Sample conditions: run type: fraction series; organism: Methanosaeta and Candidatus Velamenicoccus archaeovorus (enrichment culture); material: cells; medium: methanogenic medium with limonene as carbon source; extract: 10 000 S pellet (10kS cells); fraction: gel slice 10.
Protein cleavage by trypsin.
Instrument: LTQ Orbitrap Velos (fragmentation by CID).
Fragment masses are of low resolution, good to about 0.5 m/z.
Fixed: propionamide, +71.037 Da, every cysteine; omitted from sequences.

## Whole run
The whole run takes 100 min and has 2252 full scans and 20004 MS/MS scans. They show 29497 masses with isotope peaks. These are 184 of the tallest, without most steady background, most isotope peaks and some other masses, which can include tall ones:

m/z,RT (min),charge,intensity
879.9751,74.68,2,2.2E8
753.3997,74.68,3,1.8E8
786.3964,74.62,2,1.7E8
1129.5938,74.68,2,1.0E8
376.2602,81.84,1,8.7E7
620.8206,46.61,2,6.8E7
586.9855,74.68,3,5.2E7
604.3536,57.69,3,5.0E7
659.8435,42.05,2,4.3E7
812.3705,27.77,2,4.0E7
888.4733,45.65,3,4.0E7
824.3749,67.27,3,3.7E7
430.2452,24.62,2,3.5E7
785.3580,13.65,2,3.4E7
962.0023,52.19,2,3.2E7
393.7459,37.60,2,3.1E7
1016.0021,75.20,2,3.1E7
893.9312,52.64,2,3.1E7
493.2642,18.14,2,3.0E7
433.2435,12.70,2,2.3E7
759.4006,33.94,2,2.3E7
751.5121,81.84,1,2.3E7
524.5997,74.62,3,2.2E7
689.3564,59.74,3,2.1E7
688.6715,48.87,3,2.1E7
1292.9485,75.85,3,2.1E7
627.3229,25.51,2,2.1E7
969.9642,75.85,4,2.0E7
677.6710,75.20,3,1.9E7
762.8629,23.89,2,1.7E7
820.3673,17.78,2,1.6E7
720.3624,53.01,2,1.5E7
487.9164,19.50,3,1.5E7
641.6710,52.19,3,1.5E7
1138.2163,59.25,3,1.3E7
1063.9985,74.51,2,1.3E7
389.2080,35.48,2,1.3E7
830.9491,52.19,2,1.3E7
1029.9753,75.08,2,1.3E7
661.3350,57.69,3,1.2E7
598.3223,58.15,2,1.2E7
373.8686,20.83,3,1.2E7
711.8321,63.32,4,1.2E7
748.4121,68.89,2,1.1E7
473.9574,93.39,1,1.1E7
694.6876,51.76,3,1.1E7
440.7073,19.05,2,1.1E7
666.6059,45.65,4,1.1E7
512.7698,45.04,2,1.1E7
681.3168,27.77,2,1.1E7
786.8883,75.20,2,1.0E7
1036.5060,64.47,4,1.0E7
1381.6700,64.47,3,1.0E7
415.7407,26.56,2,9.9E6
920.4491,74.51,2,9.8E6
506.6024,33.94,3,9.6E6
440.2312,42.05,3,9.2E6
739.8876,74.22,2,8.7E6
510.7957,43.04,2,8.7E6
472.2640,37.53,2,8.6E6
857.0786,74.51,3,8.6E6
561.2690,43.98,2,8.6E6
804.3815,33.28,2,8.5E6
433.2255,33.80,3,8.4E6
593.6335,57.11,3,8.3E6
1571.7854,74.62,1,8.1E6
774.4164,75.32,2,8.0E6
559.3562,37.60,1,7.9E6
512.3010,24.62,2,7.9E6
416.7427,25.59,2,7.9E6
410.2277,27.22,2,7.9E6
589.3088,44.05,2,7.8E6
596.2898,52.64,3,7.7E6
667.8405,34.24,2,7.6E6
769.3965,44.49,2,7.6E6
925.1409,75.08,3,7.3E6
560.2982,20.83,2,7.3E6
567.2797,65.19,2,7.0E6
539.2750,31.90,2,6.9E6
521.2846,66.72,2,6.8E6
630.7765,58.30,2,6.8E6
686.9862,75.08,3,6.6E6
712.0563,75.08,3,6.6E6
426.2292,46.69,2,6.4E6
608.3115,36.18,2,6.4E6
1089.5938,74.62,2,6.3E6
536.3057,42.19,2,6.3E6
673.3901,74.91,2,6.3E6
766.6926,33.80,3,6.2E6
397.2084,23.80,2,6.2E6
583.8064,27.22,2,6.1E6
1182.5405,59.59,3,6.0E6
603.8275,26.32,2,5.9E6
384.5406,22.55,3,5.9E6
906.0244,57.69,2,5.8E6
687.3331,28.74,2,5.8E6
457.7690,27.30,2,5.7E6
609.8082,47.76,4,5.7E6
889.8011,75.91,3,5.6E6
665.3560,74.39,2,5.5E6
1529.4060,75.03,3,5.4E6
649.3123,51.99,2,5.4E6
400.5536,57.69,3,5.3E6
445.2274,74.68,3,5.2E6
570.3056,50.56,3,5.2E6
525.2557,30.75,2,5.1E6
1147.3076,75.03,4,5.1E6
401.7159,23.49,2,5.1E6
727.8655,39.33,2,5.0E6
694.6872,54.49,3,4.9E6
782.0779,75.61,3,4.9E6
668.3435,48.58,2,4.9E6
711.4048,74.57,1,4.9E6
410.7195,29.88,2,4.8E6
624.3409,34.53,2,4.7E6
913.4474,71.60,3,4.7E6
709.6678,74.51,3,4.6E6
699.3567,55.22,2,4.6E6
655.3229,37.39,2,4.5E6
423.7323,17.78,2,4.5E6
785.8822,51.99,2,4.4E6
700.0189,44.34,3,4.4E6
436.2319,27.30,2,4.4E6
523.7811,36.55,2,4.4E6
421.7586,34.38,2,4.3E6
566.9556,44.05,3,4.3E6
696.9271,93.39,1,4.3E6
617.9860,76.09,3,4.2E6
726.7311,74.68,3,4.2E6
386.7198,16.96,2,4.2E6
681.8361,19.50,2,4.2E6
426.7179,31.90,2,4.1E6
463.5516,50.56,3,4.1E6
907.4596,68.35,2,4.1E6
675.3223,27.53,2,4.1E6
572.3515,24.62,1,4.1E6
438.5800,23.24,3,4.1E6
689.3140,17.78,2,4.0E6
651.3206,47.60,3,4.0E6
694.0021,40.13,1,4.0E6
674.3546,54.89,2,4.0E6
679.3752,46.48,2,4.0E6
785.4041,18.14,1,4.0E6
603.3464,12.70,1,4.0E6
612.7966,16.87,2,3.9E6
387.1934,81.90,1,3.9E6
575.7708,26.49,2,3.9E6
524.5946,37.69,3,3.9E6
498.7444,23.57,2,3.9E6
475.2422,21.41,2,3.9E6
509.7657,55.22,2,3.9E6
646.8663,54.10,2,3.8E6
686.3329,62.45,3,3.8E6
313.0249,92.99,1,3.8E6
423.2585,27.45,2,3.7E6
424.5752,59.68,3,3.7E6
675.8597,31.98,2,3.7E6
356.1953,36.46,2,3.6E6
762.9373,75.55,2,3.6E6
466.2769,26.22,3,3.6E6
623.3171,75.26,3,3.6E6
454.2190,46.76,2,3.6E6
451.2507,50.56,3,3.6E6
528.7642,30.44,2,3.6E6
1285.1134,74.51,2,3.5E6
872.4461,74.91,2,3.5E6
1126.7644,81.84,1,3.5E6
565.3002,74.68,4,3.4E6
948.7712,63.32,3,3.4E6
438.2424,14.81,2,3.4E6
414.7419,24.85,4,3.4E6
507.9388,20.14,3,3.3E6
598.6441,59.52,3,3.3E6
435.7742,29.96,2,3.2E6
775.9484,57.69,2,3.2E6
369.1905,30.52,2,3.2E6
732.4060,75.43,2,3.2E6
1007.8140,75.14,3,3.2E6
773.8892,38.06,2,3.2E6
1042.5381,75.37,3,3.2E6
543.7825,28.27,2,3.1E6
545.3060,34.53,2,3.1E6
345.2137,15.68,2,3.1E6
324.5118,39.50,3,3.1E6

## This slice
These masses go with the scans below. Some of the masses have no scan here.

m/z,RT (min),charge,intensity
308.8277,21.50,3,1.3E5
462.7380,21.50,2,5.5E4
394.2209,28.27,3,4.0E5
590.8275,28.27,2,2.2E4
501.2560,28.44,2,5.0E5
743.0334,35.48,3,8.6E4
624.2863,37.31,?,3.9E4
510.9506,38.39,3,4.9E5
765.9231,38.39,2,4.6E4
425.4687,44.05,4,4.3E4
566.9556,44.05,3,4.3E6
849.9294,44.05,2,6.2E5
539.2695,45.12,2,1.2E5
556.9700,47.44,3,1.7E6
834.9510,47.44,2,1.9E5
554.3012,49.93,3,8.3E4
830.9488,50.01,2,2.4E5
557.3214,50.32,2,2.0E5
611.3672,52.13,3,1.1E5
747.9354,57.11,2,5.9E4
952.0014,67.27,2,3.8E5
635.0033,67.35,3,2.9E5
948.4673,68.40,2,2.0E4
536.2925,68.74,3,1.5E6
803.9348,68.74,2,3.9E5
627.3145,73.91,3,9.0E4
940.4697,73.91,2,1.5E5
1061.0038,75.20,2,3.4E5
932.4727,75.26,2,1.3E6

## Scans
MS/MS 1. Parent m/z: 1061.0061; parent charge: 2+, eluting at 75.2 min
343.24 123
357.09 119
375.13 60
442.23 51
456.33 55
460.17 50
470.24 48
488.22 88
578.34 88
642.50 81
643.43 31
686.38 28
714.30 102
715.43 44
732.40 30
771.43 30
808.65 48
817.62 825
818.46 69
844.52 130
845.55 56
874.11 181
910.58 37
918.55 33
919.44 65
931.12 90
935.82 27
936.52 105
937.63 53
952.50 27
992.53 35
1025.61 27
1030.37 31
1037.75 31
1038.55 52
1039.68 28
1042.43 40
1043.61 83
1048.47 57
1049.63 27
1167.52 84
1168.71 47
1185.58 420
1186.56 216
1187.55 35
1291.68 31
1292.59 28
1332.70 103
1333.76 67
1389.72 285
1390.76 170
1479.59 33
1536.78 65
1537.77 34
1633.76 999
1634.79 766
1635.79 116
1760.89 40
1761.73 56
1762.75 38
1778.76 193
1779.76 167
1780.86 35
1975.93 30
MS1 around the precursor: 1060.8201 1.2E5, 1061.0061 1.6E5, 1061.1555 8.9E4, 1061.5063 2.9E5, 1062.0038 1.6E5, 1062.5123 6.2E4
Best match: EMNLPFGFEPDSDWLPVK
Confidence: confident
Fragment ions:
- 343.24: y3
- 456.33: y4
- 642.50: y5
- 844.52: y7
- 1185.58: y10
- 1332.70: y11
- 1389.72: y12
- 1536.78: y13
- 1633.76: y14
- 817.62: y14 2+
- 874.11: y15 2+
- 931.12: y16 2+
- 375.13: b3
- 488.22: b4
- 732.40: b6
- 936.52: b8
- 1479.59: b13
- 1778.76: b15
- 1038.55: y9-H2O
- 1167.52: y10-H2O
- 686.38: y12-H2O 2+
- 357.09: b3-H2O
- 470.24: b4-H2O
- 714.30: b6-H2O
- 771.43: b7-H2O
- 918.55: b8-H2O
- 919.44: b8-NH3
- 1048.47: b9-NH3
- 1760.89: b15-H2O
- 1761.73: b15-NH3
- 460.17: a4
- 643.43: y5 M+1
- 845.55: y7 M+1
- 937.63: b8 M+1
- 1039.68: y9-H2O M+1
- 1049.63: b9-NH3 M+1
- 1168.71: y10-H2O M+1
- 1186.56: y10 M+1
- 1333.76: y11 M+1
- 1390.76: y12 M+1
- 1537.77: y13 M+1
- 1634.79: y14 M+1
- 1762.75: b15-NH3 M+1
- 1779.76: b15 M+1

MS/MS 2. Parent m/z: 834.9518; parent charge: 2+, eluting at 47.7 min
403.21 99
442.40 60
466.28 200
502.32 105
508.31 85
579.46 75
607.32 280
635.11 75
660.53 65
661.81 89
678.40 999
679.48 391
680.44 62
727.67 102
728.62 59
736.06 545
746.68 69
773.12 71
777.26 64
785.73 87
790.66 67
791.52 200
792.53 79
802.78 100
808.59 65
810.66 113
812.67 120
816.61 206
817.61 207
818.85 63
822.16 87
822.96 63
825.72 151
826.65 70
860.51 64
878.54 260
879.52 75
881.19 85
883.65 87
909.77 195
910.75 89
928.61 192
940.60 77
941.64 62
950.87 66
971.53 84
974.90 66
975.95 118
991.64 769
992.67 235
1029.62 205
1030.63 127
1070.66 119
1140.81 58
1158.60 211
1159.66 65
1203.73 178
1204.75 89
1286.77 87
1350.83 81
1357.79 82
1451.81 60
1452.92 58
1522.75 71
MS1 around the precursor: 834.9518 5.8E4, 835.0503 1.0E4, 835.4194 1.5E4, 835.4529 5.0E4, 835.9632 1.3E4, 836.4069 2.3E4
Best match: VVLAQETHIPDFTAK
Confidence: confident
Fragment ions:
- 466.28: y4
- 678.40: y6
- 791.52: y7
- 928.61: y8
- 1029.62: y9
- 1158.60: y10
- 1286.77: y11
- 1357.79: y12
- 736.06: y13 2+
- 785.73: y14 2+
- 878.54: b8
- 991.64: b9
- 1203.73: b11
- 1350.83: b12
- 1451.81: b13
- 1522.75: b14
- 660.53: y6-H2O
- 860.51: b8-H2O
- 1070.66: b10-H2O
- 679.48: y6 M+1
- 792.53: y7 M+1
- 879.52: b8 M+1
- 992.67: b9 M+1
- 1030.63: y9 M+1
- 1159.66: y10 M+1
- 1204.75: b11 M+1

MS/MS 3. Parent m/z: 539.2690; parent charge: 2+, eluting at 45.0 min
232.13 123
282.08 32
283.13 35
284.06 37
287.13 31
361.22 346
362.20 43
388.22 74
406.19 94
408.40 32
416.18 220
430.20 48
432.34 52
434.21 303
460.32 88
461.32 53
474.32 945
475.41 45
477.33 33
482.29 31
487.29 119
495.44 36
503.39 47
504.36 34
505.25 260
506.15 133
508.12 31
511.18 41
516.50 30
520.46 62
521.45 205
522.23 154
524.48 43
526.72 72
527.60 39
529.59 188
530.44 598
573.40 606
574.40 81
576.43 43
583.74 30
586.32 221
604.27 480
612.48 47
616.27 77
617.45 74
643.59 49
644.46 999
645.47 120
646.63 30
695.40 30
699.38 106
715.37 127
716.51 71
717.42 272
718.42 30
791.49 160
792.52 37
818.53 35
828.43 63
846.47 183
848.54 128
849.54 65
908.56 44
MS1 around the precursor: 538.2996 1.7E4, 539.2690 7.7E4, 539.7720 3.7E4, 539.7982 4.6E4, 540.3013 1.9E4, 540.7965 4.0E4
Best match: GGDGFAVLEGR
Confidence: confident
Fragment ions:
- 232.13: y2
- 361.22: y3
- 474.32: y4
- 573.40: y5
- 644.46: y6
- 791.49: y7
- 848.54: y8
- 482.29: y9 2+
- 287.13: b4
- 434.21: b5
- 505.25: b6
- 604.27: b7
- 717.42: b8
- 846.47: b9
- 416.18: b5-H2O
- 487.29: b6-H2O
- 586.32: b7-H2O
- 699.38: b8-H2O
- 828.43: b9-H2O
- 406.19: a5
- 530.44: precursor-H2O 2+
- 362.20: y3 M+1
- 475.41: y4 M+1
- 574.40: y5 M+1
- 645.47: y6 M+1
- 718.42: b8 M+1
- 792.52: y7 M+1
- 849.54: y8 M+1

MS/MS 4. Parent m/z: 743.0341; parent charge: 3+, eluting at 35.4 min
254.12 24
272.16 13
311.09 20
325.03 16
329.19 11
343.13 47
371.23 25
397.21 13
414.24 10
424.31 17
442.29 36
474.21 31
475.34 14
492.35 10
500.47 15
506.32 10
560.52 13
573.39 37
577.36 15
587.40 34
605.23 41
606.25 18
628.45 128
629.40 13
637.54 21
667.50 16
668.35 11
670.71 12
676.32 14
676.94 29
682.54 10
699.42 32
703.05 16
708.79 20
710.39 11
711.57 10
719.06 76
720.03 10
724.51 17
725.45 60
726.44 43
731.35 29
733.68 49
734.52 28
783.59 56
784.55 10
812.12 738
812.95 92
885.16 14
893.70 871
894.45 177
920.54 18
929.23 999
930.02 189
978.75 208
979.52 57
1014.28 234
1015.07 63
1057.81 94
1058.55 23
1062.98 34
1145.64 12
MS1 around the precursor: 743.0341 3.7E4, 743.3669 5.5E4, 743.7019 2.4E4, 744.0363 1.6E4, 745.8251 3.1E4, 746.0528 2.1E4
Best match: LSAVAYGEYQPVASNDTKEGK
Confidence: confident
Fragment ions:
- 573.39: y11 2+
- 637.54: y12 2+
- 783.59: y14 2+
- 812.12: y15 2+
- 893.70: y16 2+
- 929.23: y17 2+
- 978.75: y18 2+
- 1014.28: y19 2+
- 1057.81: y20 2+
- 371.23: b4
- 442.29: b5
- 605.23: b6
- 628.45: y12-H2O 2+
- 254.12: b3-H2O
- 587.40: b6-H2O
- 606.25: b6 M+1

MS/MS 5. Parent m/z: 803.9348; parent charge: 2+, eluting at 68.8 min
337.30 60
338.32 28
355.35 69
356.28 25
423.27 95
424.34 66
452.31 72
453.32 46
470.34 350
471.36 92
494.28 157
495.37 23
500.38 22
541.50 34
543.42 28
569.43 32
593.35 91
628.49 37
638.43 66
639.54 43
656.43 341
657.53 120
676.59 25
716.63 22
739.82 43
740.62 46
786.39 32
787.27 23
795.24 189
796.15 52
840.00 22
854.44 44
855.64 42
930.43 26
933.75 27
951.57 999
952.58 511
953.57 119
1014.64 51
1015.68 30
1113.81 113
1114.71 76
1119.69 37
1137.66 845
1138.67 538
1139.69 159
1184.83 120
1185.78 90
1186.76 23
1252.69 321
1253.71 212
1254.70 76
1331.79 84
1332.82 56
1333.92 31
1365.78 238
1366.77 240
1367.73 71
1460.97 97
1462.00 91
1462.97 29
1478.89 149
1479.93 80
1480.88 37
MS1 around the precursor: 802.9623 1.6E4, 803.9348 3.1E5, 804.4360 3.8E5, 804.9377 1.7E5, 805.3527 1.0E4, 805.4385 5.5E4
Best match: KLIDWPNFVAFEK
Confidence: confident
Fragment ions:
- 423.27: y3
- 494.28: y4
- 593.35: y5
- 740.62: y6
- 854.44: y7
- 951.57: y8
- 1137.66: y9
- 569.43: y9 2+
- 1252.69: y10
- 1365.78: y11
- 1478.89: y12
- 355.35: b3
- 470.34: b4
- 656.43: b5
- 1014.64: b8
- 1113.81: b9
- 1184.83: b10
- 1331.79: b11
- 1460.97: b12
- 1119.69: y9-H2O
- 337.30: b3-H2O
- 452.31: b4-H2O
- 638.43: b5-H2O
- 628.49: a5
- 795.24: precursor-H2O 2+
- 471.36: b4 M+1
- 495.37: y4 M+1
- 657.53: b5 M+1
- 952.58: y8 M+1
- 1015.68: b8 M+1
- 1114.71: b9 M+1
- 1138.67: y9 M+1
- 1185.78: b10 M+1
- 1253.71: y10 M+1
- 1332.82: b11 M+1
- 1366.77: y11 M+1
- 1462.00: b12 M+1
- 1479.93: y12 M+1

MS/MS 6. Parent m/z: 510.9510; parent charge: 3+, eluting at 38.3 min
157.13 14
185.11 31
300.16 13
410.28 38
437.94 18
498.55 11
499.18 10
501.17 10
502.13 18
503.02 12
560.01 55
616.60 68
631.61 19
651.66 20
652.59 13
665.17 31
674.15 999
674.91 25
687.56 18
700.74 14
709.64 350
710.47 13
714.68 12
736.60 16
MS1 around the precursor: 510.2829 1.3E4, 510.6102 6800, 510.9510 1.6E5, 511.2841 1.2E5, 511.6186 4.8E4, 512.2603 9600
Best match: LADLNTTDLEVAKK
Confidence: probable
Fragment ions:
- 560.01: y10 2+
- 616.60: y11 2+
- 674.15: y12 2+
- 709.64: y13 2+
- 185.11: b2

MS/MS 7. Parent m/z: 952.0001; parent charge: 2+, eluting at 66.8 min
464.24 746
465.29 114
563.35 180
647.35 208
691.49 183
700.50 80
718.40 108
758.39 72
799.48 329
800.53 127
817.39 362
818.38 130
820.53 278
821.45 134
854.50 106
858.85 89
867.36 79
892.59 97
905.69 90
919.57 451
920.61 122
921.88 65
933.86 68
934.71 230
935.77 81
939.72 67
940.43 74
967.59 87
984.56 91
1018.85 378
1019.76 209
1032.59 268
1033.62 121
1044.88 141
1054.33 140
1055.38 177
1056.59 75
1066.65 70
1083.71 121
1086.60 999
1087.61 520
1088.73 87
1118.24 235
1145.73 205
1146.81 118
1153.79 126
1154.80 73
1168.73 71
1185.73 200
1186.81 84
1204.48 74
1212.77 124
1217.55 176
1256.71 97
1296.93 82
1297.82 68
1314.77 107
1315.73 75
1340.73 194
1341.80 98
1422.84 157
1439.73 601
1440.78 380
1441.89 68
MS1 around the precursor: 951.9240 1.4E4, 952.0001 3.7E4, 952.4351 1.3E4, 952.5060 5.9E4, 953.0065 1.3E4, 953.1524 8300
Best match: VDLANNMLIVEGAVPGYK
Confidence: probable
Fragment ions:
- 464.24: y4
- 563.35: y5
- 691.49: y7
- 820.53: y8
- 919.57: y9
- 1032.59: y10
- 1145.73: y11
- 758.39: b7
- 984.56: b9
- 1083.71: b10
- 1212.77: b11
- 1340.73: b13
- 1439.73: b14
- 854.50: b8-NH3
- 967.59: b9-NH3
- 1066.65: b10-NH3
- 1422.84: b14-NH3
- 465.29: y4 M+1
- 821.45: y8 M+1
- 920.61: y9 M+1
- 1033.62: y10 M+1
- 1146.81: y11 M+1
- 1341.80: b13 M+1
- 1440.78: b14 M+1

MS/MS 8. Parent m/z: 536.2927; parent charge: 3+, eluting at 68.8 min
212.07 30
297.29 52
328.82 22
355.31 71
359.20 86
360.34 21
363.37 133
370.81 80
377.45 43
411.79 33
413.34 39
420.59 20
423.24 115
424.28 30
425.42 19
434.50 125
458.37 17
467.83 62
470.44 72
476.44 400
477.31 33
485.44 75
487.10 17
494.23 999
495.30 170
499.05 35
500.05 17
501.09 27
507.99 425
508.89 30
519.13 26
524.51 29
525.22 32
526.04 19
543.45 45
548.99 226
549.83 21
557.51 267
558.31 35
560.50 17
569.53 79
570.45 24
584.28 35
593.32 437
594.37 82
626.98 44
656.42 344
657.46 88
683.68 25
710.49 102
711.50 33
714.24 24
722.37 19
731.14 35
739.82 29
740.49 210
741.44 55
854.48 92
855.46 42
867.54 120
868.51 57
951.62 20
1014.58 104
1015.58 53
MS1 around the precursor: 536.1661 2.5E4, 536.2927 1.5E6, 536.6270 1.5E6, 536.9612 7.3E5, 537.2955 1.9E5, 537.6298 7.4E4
Same neutral mass as scan 5, in a different charge state and at about the same time. Recurring here: scan 5's b8, y3, y4, y5, y6, y7, y8 and y9 2+.
Best match: KLIDWPNFVAFEK
Confidence: confident
Fragment ions:
- 423.24: y3
- 494.23: y4
- 593.32: y5
- 297.29: y5 2+
- 740.49: y6
- 370.81: y6 2+
- 854.48: y7
- 951.62: y8
- 476.44: y8 2+
- 569.53: y9 2+
- 626.98: y10 2+
- 355.31: b3
- 470.44: b4
- 656.42: b5
- 328.82: b5 2+
- 377.45: b6 2+
- 867.54: b7
- 434.50: b7 2+
- 1014.58: b8
- 507.99: b8 2+
- 557.51: b9 2+
- 424.28: y3 M+1
- 495.30: y4 M+1
- 594.37: y5 M+1
- 657.46: b5 M+1
- 741.44: y6 M+1
- 855.46: y7 M+1
- 868.51: b7 M+1
- 1015.58: b8 M+1

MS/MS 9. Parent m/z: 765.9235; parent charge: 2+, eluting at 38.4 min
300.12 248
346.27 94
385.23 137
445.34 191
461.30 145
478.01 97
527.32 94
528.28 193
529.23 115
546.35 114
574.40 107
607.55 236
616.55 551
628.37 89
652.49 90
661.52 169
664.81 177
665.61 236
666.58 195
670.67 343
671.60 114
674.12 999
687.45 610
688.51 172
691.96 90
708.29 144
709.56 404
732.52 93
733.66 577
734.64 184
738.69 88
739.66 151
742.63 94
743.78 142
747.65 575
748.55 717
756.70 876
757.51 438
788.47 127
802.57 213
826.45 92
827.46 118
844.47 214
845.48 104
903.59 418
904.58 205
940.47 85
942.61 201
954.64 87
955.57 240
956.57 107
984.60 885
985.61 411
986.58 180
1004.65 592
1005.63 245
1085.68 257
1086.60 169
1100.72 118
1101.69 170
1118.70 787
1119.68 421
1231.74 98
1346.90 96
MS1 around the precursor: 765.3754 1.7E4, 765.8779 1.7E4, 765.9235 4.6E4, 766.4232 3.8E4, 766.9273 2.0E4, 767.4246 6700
The same neutral mass as scan 6, at another charge and at about the same time. Shared peaks include scan 6's y11 2+, y12 2+ and y13 2+.
Best match: LADLNTTDLEVAKK
Confidence: confident
Fragment ions:
- 346.27: y3
- 445.34: y4
- 574.40: y5
- 687.45: y6
- 802.57: y7
- 903.59: y8
- 1004.65: y9
- 1118.70: y10
- 1231.74: y11
- 616.55: y11 2+
- 1346.90: y12
- 674.12: y12 2+
- 709.56: y13 2+
- 300.12: b3
- 527.32: b5
- 628.37: b6
- 844.47: b8
- 1101.69: y10-NH3
- 826.45: b8-H2O
- 827.46: b8-NH3
- 940.47: b9-NH3
- 385.23: a4
- 756.70: precursor-H2O 2+
- 688.51: y6 M+1
- 845.48: b8 M+1
- 904.58: y8 M+1
- 1005.63: y9 M+1
- 1119.68: y10 M+1

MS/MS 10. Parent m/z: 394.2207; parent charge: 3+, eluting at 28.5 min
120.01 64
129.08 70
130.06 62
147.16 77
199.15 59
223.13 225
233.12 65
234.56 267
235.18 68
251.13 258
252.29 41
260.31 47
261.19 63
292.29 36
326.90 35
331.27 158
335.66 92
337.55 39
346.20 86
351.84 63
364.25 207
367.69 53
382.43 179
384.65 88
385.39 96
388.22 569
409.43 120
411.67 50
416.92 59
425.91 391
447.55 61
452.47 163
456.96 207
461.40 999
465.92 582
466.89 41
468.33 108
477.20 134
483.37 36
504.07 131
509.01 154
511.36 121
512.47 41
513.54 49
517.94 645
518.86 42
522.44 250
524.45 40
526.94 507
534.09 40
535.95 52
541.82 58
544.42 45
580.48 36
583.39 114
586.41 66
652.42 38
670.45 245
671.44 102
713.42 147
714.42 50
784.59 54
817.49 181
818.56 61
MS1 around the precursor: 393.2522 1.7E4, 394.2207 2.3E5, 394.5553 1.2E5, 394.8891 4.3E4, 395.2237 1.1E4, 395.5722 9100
Best match: HIIFSDHALK
Confidence: confident
Fragment ions:
- 147.16: y1
- 260.31: y2
- 331.27: y3
- 468.33: y4
- 583.39: y5
- 292.29: y5 2+
- 670.45: y6
- 335.66: y6 2+
- 817.49: y7
- 409.43: y7 2+
- 465.92: y8 2+
- 522.44: y9 2+
- 251.13: b2
- 364.25: b3
- 511.36: b4
- 713.42: b6
- 425.91: b7 2+
- 461.40: b8 2+
- 517.94: b9 2+
- 652.42: y6-H2O
- 456.96: y8-H2O 2+
- 452.47: b8-H2O 2+
- 509.01: b9-H2O 2+
- 223.13: a2
- 483.37: a4
- 388.22: precursor-H2O 3+
- 512.47: b4 M+1
- 671.44: y6 M+1
- 714.42: b6 M+1
- 818.56: y7 M+1

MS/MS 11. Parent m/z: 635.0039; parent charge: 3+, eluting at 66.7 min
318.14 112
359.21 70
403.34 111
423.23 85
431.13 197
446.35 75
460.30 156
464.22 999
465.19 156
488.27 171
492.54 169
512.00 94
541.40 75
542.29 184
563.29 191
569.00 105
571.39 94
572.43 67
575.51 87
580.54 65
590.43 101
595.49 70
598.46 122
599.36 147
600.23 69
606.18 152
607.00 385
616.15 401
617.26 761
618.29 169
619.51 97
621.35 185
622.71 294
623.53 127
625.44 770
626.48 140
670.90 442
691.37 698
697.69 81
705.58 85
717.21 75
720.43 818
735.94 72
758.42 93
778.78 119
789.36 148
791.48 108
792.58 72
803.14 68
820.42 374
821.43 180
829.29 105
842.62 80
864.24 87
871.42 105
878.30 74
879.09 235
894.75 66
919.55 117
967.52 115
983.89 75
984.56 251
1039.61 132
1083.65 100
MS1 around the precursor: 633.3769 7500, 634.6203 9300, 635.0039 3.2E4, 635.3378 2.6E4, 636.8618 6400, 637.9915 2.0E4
The same neutral mass as scan 7, in a different charge state and at about the same time. The peaks in common include that scan's b7, b9, b10, y4, y5, y7, y8 and y9.
Best match: VDLANNMLIVEGAVPGYK
Confidence: probable
Fragment ions:
- 464.22: y4
- 563.29: y5
- 691.37: y7
- 820.42: y8
- 919.55: y9
- 460.30: y9 2+
- 758.42: b7
- 871.42: b8
- 984.56: b9
- 1083.65: b10
- 542.29: b10 2+
- 607.00: b11 2+
- 670.90: b13 2+
- 720.43: b14 2+
- 879.09: b17 2+
- 446.35: y4-H2O
- 465.19: y4 M+1
- 821.43: y8 M+1

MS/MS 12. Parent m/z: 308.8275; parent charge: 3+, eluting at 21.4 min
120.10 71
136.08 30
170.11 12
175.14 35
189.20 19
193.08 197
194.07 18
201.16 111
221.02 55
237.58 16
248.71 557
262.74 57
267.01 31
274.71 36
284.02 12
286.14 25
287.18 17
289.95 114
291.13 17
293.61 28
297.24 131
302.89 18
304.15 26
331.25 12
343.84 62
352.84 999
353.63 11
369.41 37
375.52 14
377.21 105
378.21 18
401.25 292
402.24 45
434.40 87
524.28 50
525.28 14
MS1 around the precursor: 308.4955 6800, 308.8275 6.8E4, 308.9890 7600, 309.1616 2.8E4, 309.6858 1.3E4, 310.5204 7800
Best match: GYRFPER
Confidence: confident
Fragment ions:
- 175.14: y1
- 304.15: y2
- 401.25: y3
- 201.16: y3 2+
- 274.71: y4 2+
- 352.84: y5 2+
- 434.40: y6 2+
- 289.95: y6 3+
- 221.02: b2
- 377.21: b3
- 524.28: b4
- 262.74: b4 2+
- 286.14: y2-H2O
- 343.84: y5-H2O 2+
- 193.08: a2
- 120.10: Imm-F
- 136.08: Imm-Y
- 378.21: b3 M+1
- 402.24: y3 M+1
- 525.28: b4 M+1

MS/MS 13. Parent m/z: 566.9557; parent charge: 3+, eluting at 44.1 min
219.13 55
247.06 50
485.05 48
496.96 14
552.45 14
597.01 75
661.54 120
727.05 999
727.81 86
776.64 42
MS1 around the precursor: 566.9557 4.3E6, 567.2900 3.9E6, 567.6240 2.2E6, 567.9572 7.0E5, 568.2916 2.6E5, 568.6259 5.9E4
Best match: FVMEAEGGAIEVYRK
Confidence: probable
Fragment ions:
- 597.01: y11 2+
- 661.54: y12 2+
- 727.05: y13 2+
- 485.05: y13 3+
- 776.64: y14 2+
- 247.06: b2
- 219.13: a2

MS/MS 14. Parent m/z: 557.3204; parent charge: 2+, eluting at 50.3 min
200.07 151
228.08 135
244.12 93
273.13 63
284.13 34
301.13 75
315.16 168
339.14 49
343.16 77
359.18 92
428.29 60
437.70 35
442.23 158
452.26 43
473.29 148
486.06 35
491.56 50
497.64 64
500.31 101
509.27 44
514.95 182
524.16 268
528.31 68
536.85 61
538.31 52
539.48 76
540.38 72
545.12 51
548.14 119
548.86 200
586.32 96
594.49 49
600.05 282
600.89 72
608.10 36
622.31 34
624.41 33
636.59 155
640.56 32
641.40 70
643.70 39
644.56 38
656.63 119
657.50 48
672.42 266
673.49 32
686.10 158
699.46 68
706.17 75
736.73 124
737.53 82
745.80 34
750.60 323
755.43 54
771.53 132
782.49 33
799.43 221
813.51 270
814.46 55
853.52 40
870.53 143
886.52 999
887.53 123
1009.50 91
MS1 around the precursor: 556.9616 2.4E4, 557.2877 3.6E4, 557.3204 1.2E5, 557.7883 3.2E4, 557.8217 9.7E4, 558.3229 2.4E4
Best match: NIDVIMIAPK
Confidence: confident
Fragment ions:
- 244.12: y2
- 428.29: y4
- 672.42: y6
- 771.53: y7
- 886.52: y8
- 500.31: y9 2+
- 228.08: b2
- 343.16: b3
- 442.23: b4
- 799.43: b7
- 870.53: b8
- 538.31: b5-NH3
- 782.49: b7-NH3
- 853.52: b8-NH3
- 200.07: a2
- 315.16: y3 or a3
- 548.14: precursor-H2O 2+
- 673.49: y6 M+1
- 887.53: y8 M+1

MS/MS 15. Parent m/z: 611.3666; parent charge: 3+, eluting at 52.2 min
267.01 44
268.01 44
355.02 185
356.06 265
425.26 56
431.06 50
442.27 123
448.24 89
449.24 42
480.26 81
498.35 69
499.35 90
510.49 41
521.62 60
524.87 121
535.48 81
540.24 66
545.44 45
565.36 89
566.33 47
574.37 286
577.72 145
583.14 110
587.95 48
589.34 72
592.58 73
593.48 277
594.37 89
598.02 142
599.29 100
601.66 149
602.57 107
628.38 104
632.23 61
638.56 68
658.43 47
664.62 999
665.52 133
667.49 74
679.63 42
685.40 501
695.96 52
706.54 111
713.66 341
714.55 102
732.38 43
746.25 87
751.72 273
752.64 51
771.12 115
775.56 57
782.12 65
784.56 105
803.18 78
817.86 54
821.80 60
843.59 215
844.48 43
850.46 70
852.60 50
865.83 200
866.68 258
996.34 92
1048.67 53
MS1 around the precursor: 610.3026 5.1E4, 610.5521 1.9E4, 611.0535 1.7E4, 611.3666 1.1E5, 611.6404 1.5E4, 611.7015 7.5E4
Best match: KITVPVPIEAVGEPVGVK
Confidence: probable
Fragment ions:
- 499.35: y5
- 628.38: y6
- 685.40: y7
- 784.56: y8
- 598.02: y12 2+
- 695.96: y14 2+
- 852.60: y17 2+
- 442.27: b4
- 1048.67: b10
- 524.87: b10 2+
- 574.37: b11 2+
- 565.36: b11-H2O 2+
- 843.59: b17 2+ or y17-H2O 2+

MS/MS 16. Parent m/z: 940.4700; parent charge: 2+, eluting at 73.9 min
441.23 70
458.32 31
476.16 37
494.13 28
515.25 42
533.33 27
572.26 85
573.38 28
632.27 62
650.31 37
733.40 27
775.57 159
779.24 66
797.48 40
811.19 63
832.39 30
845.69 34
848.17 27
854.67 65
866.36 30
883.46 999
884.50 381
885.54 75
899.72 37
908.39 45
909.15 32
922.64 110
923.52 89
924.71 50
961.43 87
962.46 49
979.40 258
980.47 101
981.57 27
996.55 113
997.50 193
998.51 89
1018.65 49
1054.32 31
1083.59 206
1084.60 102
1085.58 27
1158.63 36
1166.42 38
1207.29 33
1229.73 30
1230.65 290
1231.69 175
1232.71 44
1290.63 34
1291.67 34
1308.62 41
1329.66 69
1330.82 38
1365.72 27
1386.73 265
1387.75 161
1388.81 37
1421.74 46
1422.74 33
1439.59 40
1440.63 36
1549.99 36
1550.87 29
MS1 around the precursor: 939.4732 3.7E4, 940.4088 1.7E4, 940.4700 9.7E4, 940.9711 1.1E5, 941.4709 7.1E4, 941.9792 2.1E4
Best match: TASAYGVM(ox)SIPTLMFFK
Confidence: confident
Fragment ions:
- 441.23: y3
- 572.26: y4
- 883.46: y7
- 996.55: y8
- 1083.59: y9
- 1230.65: y10
- 1329.66: y11
- 1386.73: y12
- 775.57: y13 2+
- 494.13: b5
- 650.31: b7
- 797.48: b8
- 997.50: b10
- 1308.62: b13
- 1439.59: b14
- 476.16: b5-H2O
- 632.27: b7-H2O
- 779.24: b8-H2O
- 979.40: b10-H2O
- 1290.63: b13-H2O
- 1421.74: b14-H2O
- 573.38: y4 M+1
- 884.50: y7 M+1
- 980.47: b10-H2O M+1
- 998.51: b10 M+1
- 1084.60: y9 M+1
- 1231.69: y10 M+1
- 1330.82: y11 M+1
- 1387.75: y12 M+1
- 1422.74: b14-H2O M+1
- 1440.63: b14 M+1

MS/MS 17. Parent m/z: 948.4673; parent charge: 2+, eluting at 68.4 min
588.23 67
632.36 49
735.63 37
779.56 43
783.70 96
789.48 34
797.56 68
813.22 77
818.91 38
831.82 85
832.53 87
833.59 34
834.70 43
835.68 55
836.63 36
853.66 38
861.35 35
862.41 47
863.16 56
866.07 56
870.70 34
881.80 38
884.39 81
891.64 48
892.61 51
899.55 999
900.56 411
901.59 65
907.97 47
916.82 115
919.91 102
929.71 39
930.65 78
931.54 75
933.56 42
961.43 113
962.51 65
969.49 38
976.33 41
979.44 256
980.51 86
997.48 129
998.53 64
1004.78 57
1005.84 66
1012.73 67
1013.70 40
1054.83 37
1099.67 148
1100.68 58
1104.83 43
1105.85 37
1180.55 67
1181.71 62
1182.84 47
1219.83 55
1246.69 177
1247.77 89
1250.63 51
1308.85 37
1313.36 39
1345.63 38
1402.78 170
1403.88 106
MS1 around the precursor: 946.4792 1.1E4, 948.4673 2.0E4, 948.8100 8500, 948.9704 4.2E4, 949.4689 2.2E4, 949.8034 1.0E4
Against scan 16, the neutral mass is about 15.99 Da heavier. Recurring here: scan 16's b8, b10 and b13. Moved by the same mass: scan 16's y4 to 588.23, y7 to 899.55, y8 to 1012.73, y9 to 1099.67, y10 to 1246.69.
Best match: TASAYGVM(ox)SIPTLM(ox)FFK
Confidence: confident
Fragment ions:
- 588.23: y4
- 899.55: y7
- 1012.73: y8
- 1099.67: y9
- 1246.69: y10
- 1345.63: y11
- 1402.78: y12
- 783.70: y13 2+
- 797.56: b8
- 884.39: b9
- 997.48: b10
- 1308.85: b13
- 632.36: b7-H2O
- 979.44: b10-H2O
- 900.56: y7 M+1
- 980.51: b10-H2O M+1
- 998.53: b10 M+1
- 1013.70: y8 M+1
- 1100.68: y9 M+1
- 1247.77: y10 M+1
- 1403.88: y12 M+1

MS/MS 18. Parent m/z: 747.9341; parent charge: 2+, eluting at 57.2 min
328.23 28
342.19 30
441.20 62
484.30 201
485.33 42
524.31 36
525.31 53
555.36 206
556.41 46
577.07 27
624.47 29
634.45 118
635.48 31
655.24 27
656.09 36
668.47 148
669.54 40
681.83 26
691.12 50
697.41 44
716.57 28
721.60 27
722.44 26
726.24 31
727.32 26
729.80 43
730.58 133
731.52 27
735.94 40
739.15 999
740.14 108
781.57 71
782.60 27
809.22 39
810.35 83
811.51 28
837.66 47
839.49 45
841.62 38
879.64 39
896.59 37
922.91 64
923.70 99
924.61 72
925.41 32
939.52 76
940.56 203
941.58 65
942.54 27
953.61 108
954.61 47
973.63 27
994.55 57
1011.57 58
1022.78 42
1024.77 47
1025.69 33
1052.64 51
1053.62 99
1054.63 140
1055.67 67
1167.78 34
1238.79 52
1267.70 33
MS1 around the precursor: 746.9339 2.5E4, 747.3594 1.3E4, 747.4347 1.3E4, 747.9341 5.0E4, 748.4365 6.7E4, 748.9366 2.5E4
Best match: QQALTGDIIAPLVR
Confidence: confident
Fragment ions:
- 484.30: y4
- 555.36: y5
- 668.47: y6
- 781.57: y7
- 896.59: y8
- 953.61: y9
- 1054.63: y10
- 1167.78: y11
- 1238.79: y12
- 328.23: b3
- 441.20: b4
- 940.56: b9
- 1011.57: b10
- 879.64: y8-NH3
- 524.31: b5-H2O
- 525.31: b5-NH3
- 697.41: b7-NH3
- 810.35: b8-NH3
- 994.55: b10-NH3
- 739.15: precursor-H2O 2+
- 485.33: y4 M+1
- 556.41: y5 M+1
- 669.54: y6 M+1
- 782.60: y7 M+1
- 811.51: b8-NH3 M+1
- 941.58: b9 M+1
- 954.61: y9 M+1
- 1055.67: y10 M+1

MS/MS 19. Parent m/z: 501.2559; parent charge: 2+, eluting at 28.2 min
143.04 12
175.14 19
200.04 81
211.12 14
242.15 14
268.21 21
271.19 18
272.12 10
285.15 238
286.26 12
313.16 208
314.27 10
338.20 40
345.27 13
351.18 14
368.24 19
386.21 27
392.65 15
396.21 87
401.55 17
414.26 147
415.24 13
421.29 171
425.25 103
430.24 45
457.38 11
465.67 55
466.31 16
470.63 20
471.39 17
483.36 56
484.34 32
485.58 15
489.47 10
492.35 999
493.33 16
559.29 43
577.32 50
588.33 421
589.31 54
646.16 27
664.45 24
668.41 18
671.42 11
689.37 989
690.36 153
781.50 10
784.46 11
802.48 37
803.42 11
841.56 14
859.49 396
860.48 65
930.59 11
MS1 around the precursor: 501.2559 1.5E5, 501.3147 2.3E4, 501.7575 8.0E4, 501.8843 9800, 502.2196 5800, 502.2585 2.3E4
Best match: AAGLTYSYR
Confidence: confident
Fragment ions:
- 338.20: y2
- 425.25: y3
- 588.33: y4
- 689.37: y5
- 802.48: y6
- 859.49: y7
- 430.24: y7 2+
- 465.67: y8 2+
- 200.04: b3
- 313.16: b4
- 414.26: b5
- 577.32: b6
- 664.45: b7
- 421.29: y7-H2O 2+
- 396.21: b5-H2O
- 559.29: b6-H2O
- 285.15: a4
- 386.21: a5
- 492.35: precursor-H2O 2+
- 415.24: b5 M+1
- 589.31: y4 M+1
- 690.36: y5 M+1
- 803.42: y6 M+1
- 860.48: y7 M+1

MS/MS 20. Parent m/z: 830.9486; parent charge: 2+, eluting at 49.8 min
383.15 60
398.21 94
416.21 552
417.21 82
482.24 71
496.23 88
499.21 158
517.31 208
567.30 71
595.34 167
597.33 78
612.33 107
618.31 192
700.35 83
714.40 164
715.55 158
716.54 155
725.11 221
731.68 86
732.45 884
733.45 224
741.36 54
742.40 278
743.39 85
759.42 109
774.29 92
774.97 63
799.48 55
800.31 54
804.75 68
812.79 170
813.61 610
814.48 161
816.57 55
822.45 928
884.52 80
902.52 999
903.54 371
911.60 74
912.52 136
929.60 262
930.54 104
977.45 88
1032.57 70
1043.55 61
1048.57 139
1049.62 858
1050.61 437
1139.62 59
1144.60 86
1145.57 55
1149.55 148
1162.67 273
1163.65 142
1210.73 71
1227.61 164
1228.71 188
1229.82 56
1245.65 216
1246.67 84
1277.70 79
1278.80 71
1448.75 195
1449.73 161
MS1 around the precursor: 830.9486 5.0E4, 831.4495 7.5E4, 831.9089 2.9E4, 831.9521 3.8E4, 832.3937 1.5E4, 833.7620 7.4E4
Best match: IVGNDLFAVNTTPTAK
Confidence: confident
Fragment ions:
- 416.21: y4
- 517.31: y5
- 618.31: y6
- 732.45: y7
- 902.52: y9
- 1049.62: y10
- 1162.67: y11
- 1277.70: y12
- 1448.75: y14
- 725.11: y14 2+
- 499.21: b5
- 612.33: b6
- 759.42: b7
- 929.60: b9
- 1043.55: b10
- 1144.60: b11
- 1245.65: b12
- 398.21: y4-H2O
- 714.40: y7-H2O
- 884.52: y9-H2O
- 1032.57: y10-NH3
- 482.24: b5-NH3
- 595.34: b6-NH3
- 741.36: b7-H2O
- 742.40: b7-NH3
- 911.60: b9-H2O
- 912.52: b9-NH3
- 1227.61: b12-H2O
- 1228.71: b12-NH3
- 417.21: y4 M+1
- 733.45: y7 M+1
- 743.39: b7-NH3 M+1
- 903.54: y9 M+1
- 930.54: b9 M+1
- 1050.61: y10 M+1
- 1163.65: y11 M+1
- 1229.82: b12-NH3 M+1
- 1246.67: b12 M+1
- 1278.80: y12 M+1
- 1449.73: y14 M+1

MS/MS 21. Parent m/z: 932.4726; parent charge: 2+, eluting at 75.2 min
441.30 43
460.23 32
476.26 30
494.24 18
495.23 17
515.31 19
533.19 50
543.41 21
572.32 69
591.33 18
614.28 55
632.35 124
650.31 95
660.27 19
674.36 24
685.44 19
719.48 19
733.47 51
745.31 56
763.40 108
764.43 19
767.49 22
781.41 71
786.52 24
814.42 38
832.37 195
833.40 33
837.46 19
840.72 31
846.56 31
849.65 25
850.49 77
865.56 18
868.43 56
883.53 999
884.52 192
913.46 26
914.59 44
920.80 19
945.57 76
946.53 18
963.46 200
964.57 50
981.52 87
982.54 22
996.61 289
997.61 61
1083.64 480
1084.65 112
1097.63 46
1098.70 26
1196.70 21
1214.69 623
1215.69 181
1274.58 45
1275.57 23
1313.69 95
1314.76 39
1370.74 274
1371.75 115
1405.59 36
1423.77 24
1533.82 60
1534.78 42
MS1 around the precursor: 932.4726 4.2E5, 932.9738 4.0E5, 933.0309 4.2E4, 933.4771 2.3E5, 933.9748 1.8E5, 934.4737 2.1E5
Compared with scan 16, the neutral mass is about 15.99 Da lighter. Recurring here: that scan's b5, b7, y3, y4, y7, y8 and y9. Shifted by that mass: scan 16's b8 to 781.41, b10 to 981.52, b14 to 1423.77, y10 to 1214.69, y11 to 1313.69.
Best match: TASAYGVMSIPTLMFFK
Confidence: confident
Fragment ions:
- 441.30: y3
- 572.32: y4
- 685.44: y5
- 786.52: y6
- 883.53: y7
- 996.61: y8
- 1083.64: y9
- 1214.69: y10
- 1313.69: y11
- 1370.74: y12
- 1533.82: y13
- 767.49: y13 2+
- 846.56: y15 2+
- 494.24: b5
- 650.31: b7
- 781.41: b8
- 868.43: b9
- 981.52: b10
- 1423.77: b14
- 1196.70: y10-H2O
- 476.26: b5-H2O
- 533.19: b6-H2O
- 632.35: b7-H2O
- 763.40: b8-H2O
- 850.49: b9-H2O
- 963.46: b10-H2O
- 764.43: b8-H2O M+1
- 884.52: y7 M+1
- 964.57: b10-H2O M+1
- 982.54: b10 M+1
- 997.61: y8 M+1
- 1084.65: y9 M+1
- 1215.69: y10 M+1
- 1314.76: y11 M+1
- 1371.75: y12 M+1
- 1534.78: y13 M+1

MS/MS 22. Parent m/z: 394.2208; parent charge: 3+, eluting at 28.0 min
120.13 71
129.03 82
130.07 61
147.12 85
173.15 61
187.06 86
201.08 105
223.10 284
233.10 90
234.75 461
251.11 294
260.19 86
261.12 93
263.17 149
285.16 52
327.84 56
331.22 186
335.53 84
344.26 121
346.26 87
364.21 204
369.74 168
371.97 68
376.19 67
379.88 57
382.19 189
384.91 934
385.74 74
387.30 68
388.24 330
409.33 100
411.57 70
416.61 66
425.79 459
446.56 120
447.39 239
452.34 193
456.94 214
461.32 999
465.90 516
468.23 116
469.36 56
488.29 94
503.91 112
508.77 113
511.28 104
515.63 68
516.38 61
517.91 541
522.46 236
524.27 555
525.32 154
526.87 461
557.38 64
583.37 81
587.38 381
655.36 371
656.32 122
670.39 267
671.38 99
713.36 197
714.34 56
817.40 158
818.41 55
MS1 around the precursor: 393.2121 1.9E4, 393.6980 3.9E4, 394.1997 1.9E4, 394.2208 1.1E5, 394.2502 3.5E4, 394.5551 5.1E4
The same precursor as scan 10 and at about the same time. Shared peaks include that scan's y4, y5, y6, y6 2+, y7, y7 2+, y8 2+ and y9 2+.
Best match: HIIFSDHALK
Confidence: confident
Fragment ions:
- 147.12: y1
- 260.19: y2
- 331.22: y3
- 468.23: y4
- 234.75: y4 2+
- 583.37: y5
- 670.39: y6
- 335.53: y6 2+
- 817.40: y7
- 409.33: y7 2+
- 465.90: y8 2+
- 522.46: y9 2+
- 251.11: b2
- 364.21: b3
- 511.28: b4
- 713.36: b6
- 425.79: b7 2+
- 461.32: b8 2+
- 517.91: b9 2+
- 233.10: b2-H2O
- 452.34: b8-H2O 2+
- 508.77: b9-H2O 2+
- 223.10: a2
- 388.24: precursor-H2O 3+
- 120.13: Imm-F
- 671.38: y6 M+1
- 714.34: b6 M+1
- 818.41: y7 M+1

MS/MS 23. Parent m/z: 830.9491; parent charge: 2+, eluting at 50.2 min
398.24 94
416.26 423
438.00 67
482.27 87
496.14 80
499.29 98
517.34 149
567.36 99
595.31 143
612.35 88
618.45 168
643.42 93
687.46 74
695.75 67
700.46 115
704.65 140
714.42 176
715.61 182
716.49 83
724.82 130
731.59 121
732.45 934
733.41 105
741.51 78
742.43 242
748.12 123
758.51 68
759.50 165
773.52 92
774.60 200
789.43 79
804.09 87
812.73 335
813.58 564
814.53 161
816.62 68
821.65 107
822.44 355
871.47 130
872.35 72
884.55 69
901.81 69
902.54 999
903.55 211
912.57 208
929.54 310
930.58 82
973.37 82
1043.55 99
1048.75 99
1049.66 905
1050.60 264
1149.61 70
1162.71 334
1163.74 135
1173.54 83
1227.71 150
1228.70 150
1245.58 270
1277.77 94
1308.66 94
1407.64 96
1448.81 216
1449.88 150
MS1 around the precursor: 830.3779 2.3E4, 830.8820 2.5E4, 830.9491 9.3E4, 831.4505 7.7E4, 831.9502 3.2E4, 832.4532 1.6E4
The same precursor as scan 20 and at about the same time. Shared peaks include that scan's y5, y6, y7, y9, y10, y11, y12 and y14.
Best match: IVGNDLFAVNTTPTAK
Confidence: confident
Fragment ions:
- 416.26: y4
- 517.34: y5
- 618.45: y6
- 732.45: y7
- 902.54: y9
- 1049.66: y10
- 1162.71: y11
- 1277.77: y12
- 1448.81: y14
- 774.60: y15 2+
- 499.29: b5
- 612.35: b6
- 759.50: b7
- 929.54: b9
- 1043.55: b10
- 1245.58: b12
- 714.42: y7-H2O
- 884.55: y9-H2O
- 687.46: y13-H2O 2+
- 482.27: b5-NH3
- 595.31: b6-NH3
- 741.51: b7-H2O
- 742.43: b7-NH3
- 912.57: b9-NH3
- 1227.71: b12-H2O
- 733.41: y7 M+1
- 903.55: y9 M+1
- 930.58: b9 M+1
- 1050.60: y10 M+1
- 1163.74: y11 M+1
- 1449.88: y14 M+1

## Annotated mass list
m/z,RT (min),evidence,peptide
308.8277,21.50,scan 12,GYRFPER
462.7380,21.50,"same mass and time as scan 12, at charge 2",GYRFPER
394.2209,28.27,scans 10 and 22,HIIFSDHALK
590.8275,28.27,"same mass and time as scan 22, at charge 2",HIIFSDHALK
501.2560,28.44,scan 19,AAGLTYSYR
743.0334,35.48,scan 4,LSAVAYGEYQPVASNDTKEGK
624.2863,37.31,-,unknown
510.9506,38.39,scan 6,LADLNTTDLEVAKK
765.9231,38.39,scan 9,LADLNTTDLEVAKK
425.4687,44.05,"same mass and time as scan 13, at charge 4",FVMEAEGGAIEVYRK
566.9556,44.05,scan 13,FVMEAEGGAIEVYRK
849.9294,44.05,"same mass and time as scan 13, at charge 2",FVMEAEGGAIEVYRK
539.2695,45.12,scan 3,GGDGFAVLEGR
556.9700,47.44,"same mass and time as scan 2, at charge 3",VVLAQETHIPDFTAK
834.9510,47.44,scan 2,VVLAQETHIPDFTAK
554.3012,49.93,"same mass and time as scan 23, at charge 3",IVGNDLFAVNTTPTAK
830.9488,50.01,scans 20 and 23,IVGNDLFAVNTTPTAK
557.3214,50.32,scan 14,NIDVIMIAPK
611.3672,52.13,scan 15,KITVPVPIEAVGEPVGVK
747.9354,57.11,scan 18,QQALTGDIIAPLVR
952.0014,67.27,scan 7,VDLANNMLIVEGAVPGYK
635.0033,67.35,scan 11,VDLANNMLIVEGAVPGYK
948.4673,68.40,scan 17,TASAYGVM(ox)SIPTLM(ox)FFK
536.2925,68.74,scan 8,KLIDWPNFVAFEK
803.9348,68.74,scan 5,KLIDWPNFVAFEK
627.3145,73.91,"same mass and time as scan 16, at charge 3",TASAYGVM(ox)SIPTLMFFK
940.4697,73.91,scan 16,TASAYGVM(ox)SIPTLMFFK
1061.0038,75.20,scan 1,EMNLPFGFEPDSDWLPVK
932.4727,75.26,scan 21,TASAYGVMSIPTLMFFK